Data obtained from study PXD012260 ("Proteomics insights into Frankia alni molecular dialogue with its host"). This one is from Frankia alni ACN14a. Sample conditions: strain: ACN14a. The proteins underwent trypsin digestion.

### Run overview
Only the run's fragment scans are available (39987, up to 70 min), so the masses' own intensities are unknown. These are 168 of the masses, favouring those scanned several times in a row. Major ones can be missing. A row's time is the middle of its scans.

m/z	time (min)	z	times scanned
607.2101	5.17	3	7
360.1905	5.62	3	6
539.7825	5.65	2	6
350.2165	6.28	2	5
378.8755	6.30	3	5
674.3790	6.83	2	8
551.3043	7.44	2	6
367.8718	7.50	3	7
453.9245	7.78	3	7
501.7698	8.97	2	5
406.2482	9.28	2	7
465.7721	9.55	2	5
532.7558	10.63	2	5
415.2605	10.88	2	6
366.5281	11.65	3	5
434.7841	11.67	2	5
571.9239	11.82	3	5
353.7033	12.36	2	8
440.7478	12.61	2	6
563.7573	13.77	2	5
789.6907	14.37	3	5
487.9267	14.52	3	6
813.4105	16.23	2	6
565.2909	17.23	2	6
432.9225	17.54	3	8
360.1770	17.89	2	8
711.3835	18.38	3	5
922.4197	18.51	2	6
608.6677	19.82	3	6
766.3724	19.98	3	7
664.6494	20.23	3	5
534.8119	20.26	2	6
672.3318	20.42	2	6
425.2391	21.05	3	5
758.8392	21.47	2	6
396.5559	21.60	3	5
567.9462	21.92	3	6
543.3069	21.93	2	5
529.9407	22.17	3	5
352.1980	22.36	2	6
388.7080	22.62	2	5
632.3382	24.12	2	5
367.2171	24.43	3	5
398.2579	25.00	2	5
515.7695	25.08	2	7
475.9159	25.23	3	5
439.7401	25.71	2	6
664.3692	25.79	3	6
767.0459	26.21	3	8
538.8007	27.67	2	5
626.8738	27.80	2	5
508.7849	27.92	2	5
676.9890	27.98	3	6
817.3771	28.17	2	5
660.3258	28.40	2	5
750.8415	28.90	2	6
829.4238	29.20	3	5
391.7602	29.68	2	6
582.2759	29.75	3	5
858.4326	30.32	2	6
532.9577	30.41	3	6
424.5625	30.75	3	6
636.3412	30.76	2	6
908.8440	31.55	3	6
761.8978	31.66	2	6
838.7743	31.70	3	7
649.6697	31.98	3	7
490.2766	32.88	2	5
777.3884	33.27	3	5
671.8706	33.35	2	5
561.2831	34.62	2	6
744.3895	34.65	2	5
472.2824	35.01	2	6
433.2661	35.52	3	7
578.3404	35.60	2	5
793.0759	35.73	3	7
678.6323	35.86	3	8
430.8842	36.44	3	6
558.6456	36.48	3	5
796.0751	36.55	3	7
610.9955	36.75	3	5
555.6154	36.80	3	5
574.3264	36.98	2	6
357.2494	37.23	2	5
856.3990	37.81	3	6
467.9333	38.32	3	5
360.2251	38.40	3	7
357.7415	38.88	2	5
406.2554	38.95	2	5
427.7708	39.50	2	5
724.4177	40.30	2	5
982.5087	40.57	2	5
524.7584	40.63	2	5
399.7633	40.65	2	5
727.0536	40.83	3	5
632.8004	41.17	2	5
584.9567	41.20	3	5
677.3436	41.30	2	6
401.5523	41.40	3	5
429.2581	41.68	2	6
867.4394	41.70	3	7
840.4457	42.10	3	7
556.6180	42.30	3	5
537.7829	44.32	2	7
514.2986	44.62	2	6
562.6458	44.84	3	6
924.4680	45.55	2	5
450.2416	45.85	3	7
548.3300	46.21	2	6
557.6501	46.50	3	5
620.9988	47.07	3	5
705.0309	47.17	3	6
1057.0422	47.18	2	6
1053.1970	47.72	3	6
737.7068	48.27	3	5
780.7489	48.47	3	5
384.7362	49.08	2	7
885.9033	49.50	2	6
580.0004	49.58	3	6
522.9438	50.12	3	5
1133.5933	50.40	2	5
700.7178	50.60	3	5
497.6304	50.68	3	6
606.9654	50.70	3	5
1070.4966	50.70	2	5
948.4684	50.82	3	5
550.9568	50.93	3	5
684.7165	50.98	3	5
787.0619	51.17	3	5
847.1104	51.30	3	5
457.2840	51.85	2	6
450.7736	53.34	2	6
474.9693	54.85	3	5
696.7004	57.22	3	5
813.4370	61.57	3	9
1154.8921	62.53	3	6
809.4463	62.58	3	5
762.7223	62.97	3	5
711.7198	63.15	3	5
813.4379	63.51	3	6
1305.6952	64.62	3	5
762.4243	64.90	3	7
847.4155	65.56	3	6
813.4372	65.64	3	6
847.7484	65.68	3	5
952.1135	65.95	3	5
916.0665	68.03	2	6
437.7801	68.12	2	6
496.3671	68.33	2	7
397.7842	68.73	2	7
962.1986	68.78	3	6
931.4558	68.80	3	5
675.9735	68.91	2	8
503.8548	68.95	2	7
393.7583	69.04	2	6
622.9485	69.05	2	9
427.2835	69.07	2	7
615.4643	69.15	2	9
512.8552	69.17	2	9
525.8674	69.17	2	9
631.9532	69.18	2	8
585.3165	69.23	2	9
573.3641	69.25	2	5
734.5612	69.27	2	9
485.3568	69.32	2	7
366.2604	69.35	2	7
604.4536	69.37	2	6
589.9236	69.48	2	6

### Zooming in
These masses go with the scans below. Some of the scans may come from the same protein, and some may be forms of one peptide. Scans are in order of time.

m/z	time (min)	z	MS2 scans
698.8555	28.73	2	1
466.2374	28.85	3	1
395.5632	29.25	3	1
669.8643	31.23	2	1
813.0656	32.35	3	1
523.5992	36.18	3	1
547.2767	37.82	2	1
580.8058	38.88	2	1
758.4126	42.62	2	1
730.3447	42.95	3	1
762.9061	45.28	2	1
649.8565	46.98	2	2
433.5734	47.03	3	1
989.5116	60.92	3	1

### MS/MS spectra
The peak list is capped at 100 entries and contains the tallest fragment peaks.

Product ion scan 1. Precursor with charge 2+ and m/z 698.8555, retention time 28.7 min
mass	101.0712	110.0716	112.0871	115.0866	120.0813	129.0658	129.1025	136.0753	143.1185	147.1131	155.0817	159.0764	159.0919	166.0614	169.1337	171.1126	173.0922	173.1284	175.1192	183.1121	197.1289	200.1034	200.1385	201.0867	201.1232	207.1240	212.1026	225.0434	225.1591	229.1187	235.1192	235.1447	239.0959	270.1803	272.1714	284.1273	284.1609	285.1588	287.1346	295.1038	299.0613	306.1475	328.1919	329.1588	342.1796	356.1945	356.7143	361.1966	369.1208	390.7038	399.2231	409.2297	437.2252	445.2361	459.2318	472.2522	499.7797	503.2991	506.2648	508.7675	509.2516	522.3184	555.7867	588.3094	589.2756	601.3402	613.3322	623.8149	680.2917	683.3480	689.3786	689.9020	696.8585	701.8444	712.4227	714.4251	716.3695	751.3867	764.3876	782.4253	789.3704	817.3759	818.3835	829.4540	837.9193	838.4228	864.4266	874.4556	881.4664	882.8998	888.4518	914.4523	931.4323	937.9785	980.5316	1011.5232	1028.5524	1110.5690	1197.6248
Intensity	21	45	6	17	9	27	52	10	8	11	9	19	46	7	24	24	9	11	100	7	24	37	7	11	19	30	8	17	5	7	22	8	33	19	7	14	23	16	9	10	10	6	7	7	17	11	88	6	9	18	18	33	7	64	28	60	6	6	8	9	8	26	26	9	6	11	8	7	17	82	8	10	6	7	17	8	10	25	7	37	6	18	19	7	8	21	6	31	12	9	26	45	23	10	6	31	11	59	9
Proposed sequence: GAASPVYNDLPHR (99%)
Ions assigned:
a2: 101.0712
imm(H): 110.0716
imm(R-NH3): 112.0871
b2: 129.0658
imm(Y): 136.0753
y1: 175.1192
b3: 200.1034
SPV internal: 284.1609
b4: 287.1346
y3: 409.2297
y4: 522.3184
y9++: 555.7867
y6: 751.3867
y7: 914.4523
y9: 1110.5690
Probable co-eluting peptide: AVVEVADGGGRLPR [z=2] - b2 171.1126, b3 270.1803, y2 272.1714, b4 399.2231, y7 712.4227, b11 1011.5232

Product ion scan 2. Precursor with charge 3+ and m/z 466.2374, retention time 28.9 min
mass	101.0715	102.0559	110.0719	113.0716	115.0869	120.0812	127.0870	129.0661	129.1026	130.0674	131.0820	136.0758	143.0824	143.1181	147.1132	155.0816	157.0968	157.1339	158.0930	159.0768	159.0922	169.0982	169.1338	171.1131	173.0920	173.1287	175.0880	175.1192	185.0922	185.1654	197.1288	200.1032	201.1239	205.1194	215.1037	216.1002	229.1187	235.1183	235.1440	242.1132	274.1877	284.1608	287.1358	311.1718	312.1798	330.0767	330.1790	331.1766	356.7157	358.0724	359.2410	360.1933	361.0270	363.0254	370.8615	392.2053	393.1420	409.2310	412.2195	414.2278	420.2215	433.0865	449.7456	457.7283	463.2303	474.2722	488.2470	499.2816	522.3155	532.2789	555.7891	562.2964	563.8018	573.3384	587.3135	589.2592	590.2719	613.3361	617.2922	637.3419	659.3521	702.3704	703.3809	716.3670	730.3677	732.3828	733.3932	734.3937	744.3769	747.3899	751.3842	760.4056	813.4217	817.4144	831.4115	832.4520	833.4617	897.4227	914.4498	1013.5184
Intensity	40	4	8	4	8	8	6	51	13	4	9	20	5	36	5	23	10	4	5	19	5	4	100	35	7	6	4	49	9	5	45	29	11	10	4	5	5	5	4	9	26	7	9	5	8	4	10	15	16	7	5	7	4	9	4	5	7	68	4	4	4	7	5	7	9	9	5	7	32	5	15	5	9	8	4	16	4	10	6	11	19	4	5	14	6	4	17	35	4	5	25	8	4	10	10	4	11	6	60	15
The same neutral mass as scan 1, in a different charge state and at about the same time. Recurring here: that scan's b3, b4, y1, y3, y4, y6, y7 and y9++.
Proposed sequence: GAASPVYNDLPHR (99%)
Ions assigned:
a2: 101.0715
imm(H): 110.0719
b2: 129.0661
imm(Y): 136.0758
y1-NH3: 158.0930
y1: 175.1192
b3: 200.1032
y3++: 205.1194
SPV internal: 284.1608
b4: 287.1358
y2: 312.1798
PVY internal: 360.1933
y3-NH3: 392.2053
YND internal: 393.1420
y3: 409.2310
y7++: 457.7283
DLPH internal: 463.2303
y4: 522.3155
y9++: 555.7891
PVYND internal: 589.2592
y5: 637.3419
y6: 751.3842
y7-NH3: 897.4227
y7: 914.4498
y8: 1013.5184

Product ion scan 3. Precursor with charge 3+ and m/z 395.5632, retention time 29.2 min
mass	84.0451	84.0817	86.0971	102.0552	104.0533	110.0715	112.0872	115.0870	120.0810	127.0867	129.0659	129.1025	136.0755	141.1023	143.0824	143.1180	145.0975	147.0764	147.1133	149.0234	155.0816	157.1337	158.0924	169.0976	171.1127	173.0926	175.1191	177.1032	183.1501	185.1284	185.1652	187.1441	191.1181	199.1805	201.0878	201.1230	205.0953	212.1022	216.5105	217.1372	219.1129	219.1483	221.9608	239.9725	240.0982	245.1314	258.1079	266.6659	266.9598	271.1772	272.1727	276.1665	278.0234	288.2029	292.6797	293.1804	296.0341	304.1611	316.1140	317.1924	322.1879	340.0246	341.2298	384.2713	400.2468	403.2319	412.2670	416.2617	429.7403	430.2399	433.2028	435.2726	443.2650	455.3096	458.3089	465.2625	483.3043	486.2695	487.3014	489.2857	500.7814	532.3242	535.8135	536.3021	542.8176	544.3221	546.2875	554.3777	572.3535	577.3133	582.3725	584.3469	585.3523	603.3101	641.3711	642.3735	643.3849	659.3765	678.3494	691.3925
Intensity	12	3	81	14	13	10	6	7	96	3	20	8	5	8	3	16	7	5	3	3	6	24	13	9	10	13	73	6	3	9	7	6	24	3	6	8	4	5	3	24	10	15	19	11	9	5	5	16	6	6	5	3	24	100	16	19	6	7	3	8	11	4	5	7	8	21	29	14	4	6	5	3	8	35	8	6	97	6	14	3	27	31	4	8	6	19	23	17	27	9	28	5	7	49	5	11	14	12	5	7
Proposed sequence: RALAAVAEDIR (99%)
Ions assigned:
imm(E-H2O): 84.0451
imm(L/I): 86.0971
imm(E): 102.0552
imm(R-NH3): 112.0872
y1-NH3: 158.0924
y1: 175.1191
y2-NH3: 271.1772
y2: 288.2029
AED internal: 316.1140
b3: 341.2298
a4: 384.2713
y3: 403.2319
b4: 412.2670
a5: 455.3096
b5: 483.3043
a6: 554.3777
b6: 582.3725
y5: 603.3101

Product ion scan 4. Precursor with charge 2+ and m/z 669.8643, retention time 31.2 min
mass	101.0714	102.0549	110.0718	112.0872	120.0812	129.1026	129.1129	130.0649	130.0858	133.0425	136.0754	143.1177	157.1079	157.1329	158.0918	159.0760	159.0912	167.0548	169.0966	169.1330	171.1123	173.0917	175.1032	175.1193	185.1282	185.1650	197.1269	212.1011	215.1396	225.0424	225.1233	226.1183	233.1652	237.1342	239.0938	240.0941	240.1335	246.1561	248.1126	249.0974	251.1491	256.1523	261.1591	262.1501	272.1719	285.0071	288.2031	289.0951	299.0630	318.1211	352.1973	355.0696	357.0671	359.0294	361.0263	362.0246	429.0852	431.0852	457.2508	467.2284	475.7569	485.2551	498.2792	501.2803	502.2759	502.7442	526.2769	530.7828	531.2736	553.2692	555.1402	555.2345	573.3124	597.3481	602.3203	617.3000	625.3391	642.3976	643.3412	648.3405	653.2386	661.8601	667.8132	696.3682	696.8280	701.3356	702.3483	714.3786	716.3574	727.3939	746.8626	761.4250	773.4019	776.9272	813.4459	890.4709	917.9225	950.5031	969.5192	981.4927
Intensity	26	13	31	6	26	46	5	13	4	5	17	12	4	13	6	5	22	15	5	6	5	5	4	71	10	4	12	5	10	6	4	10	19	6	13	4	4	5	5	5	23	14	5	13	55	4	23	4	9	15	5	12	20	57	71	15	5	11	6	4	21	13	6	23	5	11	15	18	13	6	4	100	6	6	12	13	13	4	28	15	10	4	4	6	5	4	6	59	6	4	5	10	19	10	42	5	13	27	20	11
Proposed sequence: FLQHVAPEEIR (99%)
Ions assigned:
imm(Q): 101.0714
imm(E): 102.0549
imm(H): 110.0718
imm(R-NH3): 112.0872
imm(F): 120.0812
imm(R): 129.1129
y1-H2O: 157.1079
y1-NH3: 158.0918
y1: 175.1193
a2: 233.1652
b2: 261.1591
y2: 288.2031
y8++: 475.7569
a4: 498.2792
b4: 526.2769
y9-H2O++: 530.7828
y9-NH3++: 531.2736
a5: 597.3481
b5: 625.3391
y5: 643.3412
y6-H2O: 696.3682
y6: 714.3786
y7: 813.4459
y8: 950.5031

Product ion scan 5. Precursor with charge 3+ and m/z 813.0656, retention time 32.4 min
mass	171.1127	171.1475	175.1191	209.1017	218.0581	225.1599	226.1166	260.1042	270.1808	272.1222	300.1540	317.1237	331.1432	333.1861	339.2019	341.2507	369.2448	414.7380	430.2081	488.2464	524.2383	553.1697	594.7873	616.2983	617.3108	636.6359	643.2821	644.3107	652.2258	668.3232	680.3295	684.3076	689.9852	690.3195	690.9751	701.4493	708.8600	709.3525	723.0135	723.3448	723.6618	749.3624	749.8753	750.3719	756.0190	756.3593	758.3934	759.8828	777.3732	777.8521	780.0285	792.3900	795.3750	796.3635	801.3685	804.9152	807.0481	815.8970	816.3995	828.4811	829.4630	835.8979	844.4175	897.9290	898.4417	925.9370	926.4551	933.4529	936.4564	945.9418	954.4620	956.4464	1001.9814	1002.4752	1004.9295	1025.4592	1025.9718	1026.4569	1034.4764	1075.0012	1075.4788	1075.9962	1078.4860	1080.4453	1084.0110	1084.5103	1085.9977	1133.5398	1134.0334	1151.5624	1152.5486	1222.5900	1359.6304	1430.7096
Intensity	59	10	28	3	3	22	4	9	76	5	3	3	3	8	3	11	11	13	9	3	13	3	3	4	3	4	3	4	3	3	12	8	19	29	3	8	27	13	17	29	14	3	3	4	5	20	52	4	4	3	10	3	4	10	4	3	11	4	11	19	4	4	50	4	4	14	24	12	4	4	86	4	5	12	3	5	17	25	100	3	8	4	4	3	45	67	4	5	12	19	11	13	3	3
Proposed sequence: EAAYHALQGHHAGGTAILDYADR (90%); VAVVC(cam)GYGDVGKGC(cam)ADALRGQGAR at M+1 (5%)
Different peptides fit this precursor.
Ions assigned for the first candidate:
y1: 175.1191
b3: 272.1222
y4: 524.2383
b6: 643.2821
y13++: 680.3295
b7: 756.3593
y15++: 777.3732
b16-H2O++: 777.8521
prec-H2O+++: 807.0481
y17++: 897.9290
y18++: 933.4529
y8: 936.4564
y19++: 1001.9814
y19++ isotope: 1002.4752
y20-NH3++: 1075.0012
b10: 1078.4860
y11-H2O: 1133.5398
y11: 1151.5624
y12: 1222.5900
y13: 1359.6304

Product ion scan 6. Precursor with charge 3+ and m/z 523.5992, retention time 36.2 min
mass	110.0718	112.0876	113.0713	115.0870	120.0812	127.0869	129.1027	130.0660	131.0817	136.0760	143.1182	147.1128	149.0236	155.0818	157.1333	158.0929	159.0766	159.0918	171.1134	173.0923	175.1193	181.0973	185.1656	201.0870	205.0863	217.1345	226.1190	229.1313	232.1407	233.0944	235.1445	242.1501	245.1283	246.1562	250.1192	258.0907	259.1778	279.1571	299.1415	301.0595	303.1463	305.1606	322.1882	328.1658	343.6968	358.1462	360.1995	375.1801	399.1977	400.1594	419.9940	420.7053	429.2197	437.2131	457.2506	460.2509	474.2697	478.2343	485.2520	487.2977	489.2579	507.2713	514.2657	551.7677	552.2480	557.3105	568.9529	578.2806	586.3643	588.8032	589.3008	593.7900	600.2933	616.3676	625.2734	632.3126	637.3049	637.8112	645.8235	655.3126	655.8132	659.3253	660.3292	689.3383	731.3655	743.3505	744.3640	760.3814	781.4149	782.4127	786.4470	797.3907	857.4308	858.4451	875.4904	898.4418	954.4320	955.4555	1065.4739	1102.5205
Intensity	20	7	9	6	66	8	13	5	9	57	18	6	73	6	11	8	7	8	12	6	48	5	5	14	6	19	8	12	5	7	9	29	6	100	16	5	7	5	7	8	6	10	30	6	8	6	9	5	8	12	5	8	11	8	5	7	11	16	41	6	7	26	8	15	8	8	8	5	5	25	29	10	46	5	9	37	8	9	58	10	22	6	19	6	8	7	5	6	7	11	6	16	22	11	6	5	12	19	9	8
Proposed sequence: AGIQPFGTHADLDAR (99%)
Ions assigned:
imm(H): 110.0718
imm(R-NH3): 112.0876
imm(F): 120.0812
y1-NH3: 158.0929
y1: 175.1193
y3++: 181.0973
y2-NH3: 229.1313
b3: 242.1501
y2: 246.1562
y7++: 399.1977
HADL internal: 437.2131
y4: 474.2697
y9++: 478.2343
y10++: 551.7677
y5: 589.3008
y11++: 600.2933
y12-H2O++: 655.3126
y12-NH3++: 655.8132
y6: 660.3292
b14-NH3++: 689.3383
y7: 797.3907
y8: 898.4418
y9: 955.4555
y10: 1102.5205

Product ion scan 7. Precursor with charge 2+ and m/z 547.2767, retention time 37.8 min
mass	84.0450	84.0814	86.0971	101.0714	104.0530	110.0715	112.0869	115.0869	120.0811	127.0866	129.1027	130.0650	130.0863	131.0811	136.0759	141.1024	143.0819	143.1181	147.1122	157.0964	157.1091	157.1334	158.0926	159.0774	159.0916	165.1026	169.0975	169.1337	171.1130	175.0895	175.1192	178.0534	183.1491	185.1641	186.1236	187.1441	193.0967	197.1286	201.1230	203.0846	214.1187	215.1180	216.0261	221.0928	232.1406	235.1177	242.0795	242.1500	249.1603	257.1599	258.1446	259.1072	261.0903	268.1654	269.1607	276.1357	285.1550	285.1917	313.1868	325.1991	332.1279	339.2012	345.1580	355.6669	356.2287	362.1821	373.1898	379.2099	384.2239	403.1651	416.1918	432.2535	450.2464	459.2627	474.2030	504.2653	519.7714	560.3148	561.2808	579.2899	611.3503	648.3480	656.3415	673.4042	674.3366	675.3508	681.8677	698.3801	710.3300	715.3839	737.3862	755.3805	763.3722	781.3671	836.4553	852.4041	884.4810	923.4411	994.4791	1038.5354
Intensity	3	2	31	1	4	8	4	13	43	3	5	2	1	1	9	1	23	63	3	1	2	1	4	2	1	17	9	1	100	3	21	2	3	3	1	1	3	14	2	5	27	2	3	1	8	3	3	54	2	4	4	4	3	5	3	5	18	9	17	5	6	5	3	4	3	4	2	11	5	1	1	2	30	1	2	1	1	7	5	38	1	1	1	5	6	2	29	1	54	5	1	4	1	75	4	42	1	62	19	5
Proposed sequence: VAAAAMEAFGR (99%)
Ions assigned:
imm(E-H2O): 84.0450
imm(M): 104.0530
imm(R-NH3): 112.0869
AA-CO internal: 115.0869
imm(F): 120.0811
AA internal: 143.0819
a2: 143.1181
y1-H2O: 157.1091
y1-NH3: 158.0926
b2: 171.1130
AM-CO internal: 175.0895
y1: 175.1192
AM internal: 203.0846
AAA internal: 214.1187
y2: 232.1406
b3: 242.1500
ME internal: 261.0903
AFG internal: 276.1357
AAAA internal: 285.1550
a4: 285.1917
b4: 313.1868
AME internal: 332.1279
AAAM internal: 345.1580
y6++: 355.6669
a5: 356.2287
y3-NH3: 362.1821
y3: 379.2099
b5: 384.2239
AAME internal: 403.1651
y4: 450.2464
y5-H2O: 561.2808
y5: 579.2899
y6: 710.3300
y7: 781.3671
y8: 852.4041
y9: 923.4411
y10: 994.4791

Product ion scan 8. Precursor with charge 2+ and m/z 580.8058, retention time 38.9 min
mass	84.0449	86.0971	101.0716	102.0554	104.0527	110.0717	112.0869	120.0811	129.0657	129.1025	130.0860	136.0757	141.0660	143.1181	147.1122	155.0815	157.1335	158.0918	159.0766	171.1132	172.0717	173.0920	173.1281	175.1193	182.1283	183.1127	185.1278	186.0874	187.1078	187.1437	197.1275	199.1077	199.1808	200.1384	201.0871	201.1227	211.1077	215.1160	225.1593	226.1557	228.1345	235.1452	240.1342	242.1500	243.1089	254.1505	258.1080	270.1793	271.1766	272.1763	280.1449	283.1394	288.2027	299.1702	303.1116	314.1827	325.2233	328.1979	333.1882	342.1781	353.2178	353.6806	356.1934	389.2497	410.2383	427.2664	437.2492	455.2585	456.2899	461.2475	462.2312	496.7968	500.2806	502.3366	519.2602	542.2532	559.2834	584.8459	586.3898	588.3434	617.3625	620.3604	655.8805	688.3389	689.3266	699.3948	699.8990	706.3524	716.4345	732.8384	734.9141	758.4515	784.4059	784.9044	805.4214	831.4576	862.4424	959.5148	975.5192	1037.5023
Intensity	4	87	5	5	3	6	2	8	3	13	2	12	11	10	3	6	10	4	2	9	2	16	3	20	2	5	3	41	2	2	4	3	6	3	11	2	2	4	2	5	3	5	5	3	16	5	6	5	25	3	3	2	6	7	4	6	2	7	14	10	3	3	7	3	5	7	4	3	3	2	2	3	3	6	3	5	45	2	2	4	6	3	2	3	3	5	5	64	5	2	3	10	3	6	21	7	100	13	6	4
Proposed sequence: GGAIGVFPEGTR (99%)
Ions assigned:
imm(E-H2O): 84.0449
imm(L/I): 86.0971
GA-CO internal: 101.0716
imm(E): 102.0554
imm(R-NH3): 112.0869
imm(F): 120.0811
GA internal: 129.0657
GT-H2O internal: 141.0660
IG-CO internal: 143.1181
AI-CO internal: 157.1335
a3: 158.0918
GT internal: 159.0766
IG internal: 171.1132
y1: 175.1193
AI internal: 185.1278
b3: 186.0874
GAI internal: 242.1500
IGV internal: 270.1793
a4: 271.1766
b4: 299.1702
a5: 328.1979
y3: 333.1882
y6++: 353.6806
b5: 356.1934
a6: 427.2664
b6-H2O: 437.2492
b6: 455.2585
y4: 462.2312
y5-NH3: 542.2532
y5: 559.2834
y6-H2O: 688.3389
y6-NH3: 689.3266
y6: 706.3524
y7: 805.4214
y8: 862.4424
y9: 975.5192

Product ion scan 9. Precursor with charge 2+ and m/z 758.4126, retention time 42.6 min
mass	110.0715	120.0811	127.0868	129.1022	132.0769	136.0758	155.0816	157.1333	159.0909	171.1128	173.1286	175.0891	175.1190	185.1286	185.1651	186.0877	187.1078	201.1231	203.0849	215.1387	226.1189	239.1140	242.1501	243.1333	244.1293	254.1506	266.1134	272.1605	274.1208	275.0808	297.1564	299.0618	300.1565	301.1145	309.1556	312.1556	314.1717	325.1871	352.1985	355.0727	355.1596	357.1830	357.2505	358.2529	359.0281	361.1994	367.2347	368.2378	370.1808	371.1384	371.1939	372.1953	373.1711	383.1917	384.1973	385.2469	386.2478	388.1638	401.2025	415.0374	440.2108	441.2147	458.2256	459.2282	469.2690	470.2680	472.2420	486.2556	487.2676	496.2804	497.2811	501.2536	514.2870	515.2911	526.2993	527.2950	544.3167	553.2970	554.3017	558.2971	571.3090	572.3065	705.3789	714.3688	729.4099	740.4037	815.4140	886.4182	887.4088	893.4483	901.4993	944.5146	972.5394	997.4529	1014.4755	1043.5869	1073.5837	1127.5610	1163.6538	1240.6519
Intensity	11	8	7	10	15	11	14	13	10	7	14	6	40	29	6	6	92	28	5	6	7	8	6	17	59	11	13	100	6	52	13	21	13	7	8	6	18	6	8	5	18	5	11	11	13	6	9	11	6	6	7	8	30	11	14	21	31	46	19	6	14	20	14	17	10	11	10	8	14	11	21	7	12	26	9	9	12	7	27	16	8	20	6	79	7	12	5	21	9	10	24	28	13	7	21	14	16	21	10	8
Proposed sequence: VSGDLVSQQEILAR at M+1 (55%)
Ions assigned:
y1: 175.1190
b2: 187.1078
b3-H2O: 226.1189
b3: 244.1293
b5: 472.2420
b6-H2O: 553.2970
b6-H2O isotope: 554.3017
b6: 571.3090
y8: 944.5146
y9: 1043.5869

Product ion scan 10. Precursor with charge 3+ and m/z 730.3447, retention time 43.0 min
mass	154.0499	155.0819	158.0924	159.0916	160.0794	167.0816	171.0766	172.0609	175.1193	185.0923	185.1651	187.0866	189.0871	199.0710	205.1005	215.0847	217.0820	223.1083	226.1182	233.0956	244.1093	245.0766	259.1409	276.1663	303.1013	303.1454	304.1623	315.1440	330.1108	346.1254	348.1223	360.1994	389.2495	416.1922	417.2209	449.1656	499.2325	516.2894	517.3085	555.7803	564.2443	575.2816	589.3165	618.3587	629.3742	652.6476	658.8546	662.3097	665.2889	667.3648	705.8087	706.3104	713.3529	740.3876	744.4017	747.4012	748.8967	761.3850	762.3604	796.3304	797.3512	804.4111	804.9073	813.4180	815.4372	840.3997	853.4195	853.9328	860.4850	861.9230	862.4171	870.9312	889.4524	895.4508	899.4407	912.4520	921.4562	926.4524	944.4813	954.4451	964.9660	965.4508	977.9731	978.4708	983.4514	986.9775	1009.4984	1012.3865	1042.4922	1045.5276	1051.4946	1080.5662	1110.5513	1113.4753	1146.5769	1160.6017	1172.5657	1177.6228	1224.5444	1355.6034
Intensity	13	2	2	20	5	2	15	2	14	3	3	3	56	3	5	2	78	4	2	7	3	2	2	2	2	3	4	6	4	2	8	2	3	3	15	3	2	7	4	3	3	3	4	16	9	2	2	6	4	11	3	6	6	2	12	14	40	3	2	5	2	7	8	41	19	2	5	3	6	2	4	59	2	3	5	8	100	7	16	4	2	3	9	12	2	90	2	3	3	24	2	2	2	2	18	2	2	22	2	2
Proposed sequence: SEMTDEYRPGYIETQLTR (99%)
Ions assigned:
PG internal: 155.0819
y1-NH3: 158.0924
y1: 175.1193
a2: 189.0871
b2-H2O: 199.0710
MT-CO internal: 205.1005
MT-H2O internal: 215.0847
b2: 217.0820
MT internal: 233.0956
DE internal: 245.0766
y2-NH3: 259.1409
y2: 276.1663
b3-H2O: 330.1108
TDE internal: 346.1254
b3: 348.1223
y3: 389.2495
b4: 449.1656
y4: 517.3085
DEYR internal: 564.2443
y10++: 589.3165
y5: 618.3587
y11-NH3++: 658.8546
y11++: 667.3648
y12-NH3++: 740.3876
y6: 747.4012
y12++: 748.8967
y13-H2O++: 804.4111
y13-NH3++: 804.9073
y13++: 813.4180
y7: 860.4850
y14-H2O++: 861.9230
y14-NH3++: 862.4171
y14++: 870.9312
y15-H2O++: 912.4520
y15++: 921.4562
y16-H2O++: 977.9731
y16-NH3++: 978.4708
y16++: 986.9775
y17-H2O++: 1042.4922
y17++: 1051.4946
y9: 1080.5662
y10-NH3: 1160.6017
y10: 1177.6228

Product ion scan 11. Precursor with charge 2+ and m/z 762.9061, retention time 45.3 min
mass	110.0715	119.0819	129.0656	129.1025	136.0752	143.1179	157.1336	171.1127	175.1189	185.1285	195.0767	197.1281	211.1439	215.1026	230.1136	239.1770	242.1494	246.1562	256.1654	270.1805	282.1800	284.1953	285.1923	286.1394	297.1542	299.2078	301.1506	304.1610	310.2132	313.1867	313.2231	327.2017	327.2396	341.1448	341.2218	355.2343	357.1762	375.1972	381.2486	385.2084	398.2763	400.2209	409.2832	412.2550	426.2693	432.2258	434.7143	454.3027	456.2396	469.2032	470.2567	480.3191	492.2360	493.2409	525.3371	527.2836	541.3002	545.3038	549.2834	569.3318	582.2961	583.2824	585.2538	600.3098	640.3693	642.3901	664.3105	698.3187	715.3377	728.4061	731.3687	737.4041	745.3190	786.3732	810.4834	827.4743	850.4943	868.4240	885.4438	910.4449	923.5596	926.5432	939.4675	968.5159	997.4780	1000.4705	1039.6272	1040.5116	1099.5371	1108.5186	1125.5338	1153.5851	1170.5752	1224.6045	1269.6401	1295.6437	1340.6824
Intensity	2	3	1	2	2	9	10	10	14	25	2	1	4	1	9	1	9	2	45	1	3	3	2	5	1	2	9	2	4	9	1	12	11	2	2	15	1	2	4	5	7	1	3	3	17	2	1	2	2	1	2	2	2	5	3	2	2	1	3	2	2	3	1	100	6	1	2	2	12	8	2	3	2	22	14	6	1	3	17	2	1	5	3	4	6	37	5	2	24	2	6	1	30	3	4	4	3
Proposed sequence: ALAVAVDVADPAGAER (99%)
Ions assigned:
AG internal: 129.0656
AV-CO internal: 143.1179
a2: 157.1336
AV internal: 171.1127
y1: 175.1189
b2: 185.1285
VD internal: 215.1026
AVA internal: 242.1494
b3: 256.1654
VAV internal: 270.1805
LAV internal: 284.1953
AVD internal: 286.1394
PAGA internal: 297.1542
y2: 304.1610
a4: 327.2396
DPAG internal: 341.1448
b4: 355.2343
y3: 375.1972
VAVD internal: 385.2084
a5: 398.2763
b5: 426.2693
y9-NH3++: 434.7143
b6: 525.3371
y6-H2O: 582.2961
y6-NH3: 583.2824
y6: 600.3098
b7: 640.3693
y7: 715.3377
y8: 786.3732
y9-NH3: 868.4240
y9: 885.4438
y10: 1000.4705
y11: 1099.5371
y12: 1170.5752
y13: 1269.6401
y14: 1340.6824

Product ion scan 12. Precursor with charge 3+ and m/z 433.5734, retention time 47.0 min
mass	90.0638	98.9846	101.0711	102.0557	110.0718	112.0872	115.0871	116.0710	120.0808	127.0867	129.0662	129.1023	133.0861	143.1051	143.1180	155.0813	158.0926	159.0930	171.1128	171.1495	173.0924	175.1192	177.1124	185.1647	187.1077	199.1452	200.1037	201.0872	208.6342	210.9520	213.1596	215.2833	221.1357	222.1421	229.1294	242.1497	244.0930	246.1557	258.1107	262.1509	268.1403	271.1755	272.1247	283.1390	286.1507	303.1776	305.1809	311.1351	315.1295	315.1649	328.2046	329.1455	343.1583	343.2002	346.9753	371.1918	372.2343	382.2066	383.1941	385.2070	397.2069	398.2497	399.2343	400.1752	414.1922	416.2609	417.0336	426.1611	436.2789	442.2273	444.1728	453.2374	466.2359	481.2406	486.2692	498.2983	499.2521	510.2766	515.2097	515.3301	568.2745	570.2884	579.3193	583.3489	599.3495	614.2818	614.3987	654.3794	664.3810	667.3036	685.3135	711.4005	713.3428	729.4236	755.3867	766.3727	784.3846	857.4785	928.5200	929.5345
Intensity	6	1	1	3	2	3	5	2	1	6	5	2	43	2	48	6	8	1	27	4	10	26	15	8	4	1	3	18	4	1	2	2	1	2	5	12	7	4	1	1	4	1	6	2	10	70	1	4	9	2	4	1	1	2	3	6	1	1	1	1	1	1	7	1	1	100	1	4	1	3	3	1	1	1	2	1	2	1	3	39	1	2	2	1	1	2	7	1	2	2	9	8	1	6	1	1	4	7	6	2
Proposed sequence: GLAEAGADVVLGAR (99%)
Ions assigned:
AG-CO internal: 101.0711
imm(E): 102.0557
imm(R-NH3): 112.0872
AG internal: 129.0662
a2: 143.1180
y1-NH3: 158.0926
b2: 171.1128
VV-CO internal: 171.1495
AE-CO internal: 173.0924
y1: 175.1192
VL-CO internal: 185.1647
VV internal: 199.1452
AGA internal: 200.1037
AE internal: 201.0872
y4++: 208.6342
VL internal: 213.1596
y2-NH3: 229.1294
b3: 242.1497
GAD internal: 244.0930
y2: 246.1557
EAG internal: 258.1107
AEA internal: 272.1247
y3-NH3: 286.1507
y3: 303.1776
AGAD internal: 315.1295
AEAG internal: 329.1455
GADV internal: 343.1583
a4: 343.2002
b4: 371.1918
LAEA internal: 385.2070
y4-H2O: 398.2497
y4-NH3: 399.2343
y4: 416.2609
b5: 442.2273
b6-H2O: 481.2406
y5-NH3: 498.2983
b6: 499.2521
y5: 515.3301
b7: 570.2884
y6: 614.3987
b8-H2O: 667.3036
b8: 685.3135
y7: 729.4236
b9-H2O: 766.3727
b9: 784.3846
y9: 857.4785
y10: 928.5200

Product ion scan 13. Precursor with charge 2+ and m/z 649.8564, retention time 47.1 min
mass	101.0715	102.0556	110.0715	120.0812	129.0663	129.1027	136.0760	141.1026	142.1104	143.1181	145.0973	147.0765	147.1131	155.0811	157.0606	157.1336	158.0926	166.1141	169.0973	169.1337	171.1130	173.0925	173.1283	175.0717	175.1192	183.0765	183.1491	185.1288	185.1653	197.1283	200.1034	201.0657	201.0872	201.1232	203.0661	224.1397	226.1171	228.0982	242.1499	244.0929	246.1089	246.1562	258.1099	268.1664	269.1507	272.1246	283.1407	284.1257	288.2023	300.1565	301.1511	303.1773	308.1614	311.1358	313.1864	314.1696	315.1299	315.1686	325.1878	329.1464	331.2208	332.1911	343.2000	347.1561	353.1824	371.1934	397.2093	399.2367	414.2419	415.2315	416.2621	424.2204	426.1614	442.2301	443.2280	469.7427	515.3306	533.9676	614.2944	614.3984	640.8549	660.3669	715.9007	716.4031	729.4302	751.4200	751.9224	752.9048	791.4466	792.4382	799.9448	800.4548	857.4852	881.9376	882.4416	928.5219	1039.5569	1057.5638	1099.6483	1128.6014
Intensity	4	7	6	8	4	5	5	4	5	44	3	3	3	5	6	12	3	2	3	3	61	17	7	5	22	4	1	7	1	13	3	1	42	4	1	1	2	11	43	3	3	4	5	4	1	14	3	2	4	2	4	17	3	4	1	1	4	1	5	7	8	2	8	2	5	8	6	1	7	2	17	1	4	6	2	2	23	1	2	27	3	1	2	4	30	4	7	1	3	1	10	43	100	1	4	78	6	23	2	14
Same neutral mass as scan 12, at another charge and at about the same time. Recurring here: scan 12's y2, y3, y4, y5, y6, y7, y9 and y10.
Proposed sequence: GLAEAGADVVLGAR (99%)
Ions assigned:
AG-CO internal: 101.0715
imm(E): 102.0556
AG internal: 129.0663
a2: 143.1181
LA-CO internal: 157.1336
y1-NH3: 158.0926
b2: 171.1130
AE-CO internal: 173.0925
y1: 175.1192
AE-H2O internal: 183.0765
LA internal: 185.1288
AGA internal: 200.1034
AE internal: 201.0872
b3-H2O: 224.1397
b3: 242.1499
GAD internal: 244.0929
y2: 246.1562
EAG internal: 258.1099
AEA internal: 272.1246
y3: 303.1773
LAE internal: 314.1696
AGAD internal: 315.1299
AEAG internal: 329.1464
a4: 343.2000
b4-H2O: 353.1824
b4: 371.1934
y4-NH3: 399.2367
y4: 416.2621
b5-H2O: 424.2204
b5: 442.2301
y5: 515.3306
y6: 614.3984
prec-H2O++: 640.8549
y7: 729.4302
y9: 857.4852
y10: 928.5219
y11-H2O: 1039.5569
y11: 1057.5638
y12: 1128.6014

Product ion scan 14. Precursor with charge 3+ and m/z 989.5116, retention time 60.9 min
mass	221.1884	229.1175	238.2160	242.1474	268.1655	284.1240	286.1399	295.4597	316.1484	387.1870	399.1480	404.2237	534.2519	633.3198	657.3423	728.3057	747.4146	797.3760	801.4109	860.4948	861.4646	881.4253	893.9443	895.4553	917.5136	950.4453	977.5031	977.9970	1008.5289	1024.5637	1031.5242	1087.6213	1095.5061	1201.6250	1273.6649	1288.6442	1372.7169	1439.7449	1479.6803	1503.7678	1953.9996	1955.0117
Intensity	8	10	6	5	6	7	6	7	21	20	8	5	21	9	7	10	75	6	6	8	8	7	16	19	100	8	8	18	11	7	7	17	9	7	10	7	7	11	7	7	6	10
Proposed sequence: SDLAFVDDSSILTDIVDAVAGLPVFGTAR at M+2 (90%)
Ions assigned:
DL internal: 229.1175
AVA internal: 242.1474
GLP internal: 268.1655
VDA internal: 286.1399
b3: 316.1484
b4: 387.1870
y4: 404.2237
b5: 534.2519
b6: 633.3198
y7: 747.4146
y8: 860.4948
y9: 917.5136
y11: 1087.6213
y27-H2O++: 1372.7169
b14: 1479.6803

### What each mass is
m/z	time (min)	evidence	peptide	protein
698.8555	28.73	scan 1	GAASPVYNDLPHR	Transferase (Partial match) (Q0RNI5)
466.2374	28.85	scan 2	GAASPVYNDLPHR	Transferase (Partial match) (Q0RNI5)
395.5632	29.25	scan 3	RALAAVAEDIR	Transferase (Partial match) (Q0RNI5)
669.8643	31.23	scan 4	FLQHVAPEEIR	Aminoglycoside phosphotransferase domain-containing protein (Q0RR31)
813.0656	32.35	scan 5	EAAYHALQGHHAGGTAILDYADR	Aminoglycoside phosphotransferase domain-containing protein (Q0RR31)
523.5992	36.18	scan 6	AGIQPFGTHADLDAR	Aminoglycoside phosphotransferase domain-containing protein (Q0RR31)
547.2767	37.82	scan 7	VAAAAMEAFGR	Dehydrogenase (Q0RSM7)
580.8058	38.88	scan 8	GGAIGVFPEGTR	Transferase (Partial match) (Q0RNI5)
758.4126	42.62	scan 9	VSGDLVSQQEILAR at M+1 (uncertain)	Aminoglycoside phosphotransferase domain-containing protein (Q0RR31), if the peptide is right
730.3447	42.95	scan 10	SEMTDEYRPGYIETQLTR	Dehydrogenase (Q0RSM7)
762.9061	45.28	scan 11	ALAVAVDVADPAGAER	Dehydrogenase (Q0RSM7)
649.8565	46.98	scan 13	GLAEAGADVVLGAR	Dehydrogenase (Q0RSM7)
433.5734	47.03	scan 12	GLAEAGADVVLGAR	Dehydrogenase (Q0RSM7)
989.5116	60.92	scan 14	SDLAFVDDSSILTDIVDAVAGLPVFGTAR at M+2	Aminoglycoside phosphotransferase domain-containing protein (Q0RR31)

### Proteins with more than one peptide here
- Scans 1, 2, 3 and 8: 3 peptides of Transferase (Partial match) (FRAAL2254, Q0RNI5). These scans cover residues 53-65, 164-175 and 243-253 of its 272 residues.
- Scans 4, 5, 6 and 14: 4 peptides of Aminoglycoside phosphotransferase domain-containing protein (FRAAL1332, Q0RR31). These scans cover residues 122-150, 337-347, 447-469 and 799-813 of its 1160 residues. Scan 9 may belong here too.
- Scans 7, 10, 11, 12 and 13: 4 peptides of Dehydrogenase (FRAAL0762, Q0RSM7). These scans cover residues 93-106, 125-151 and 258-275 of its 316 residues.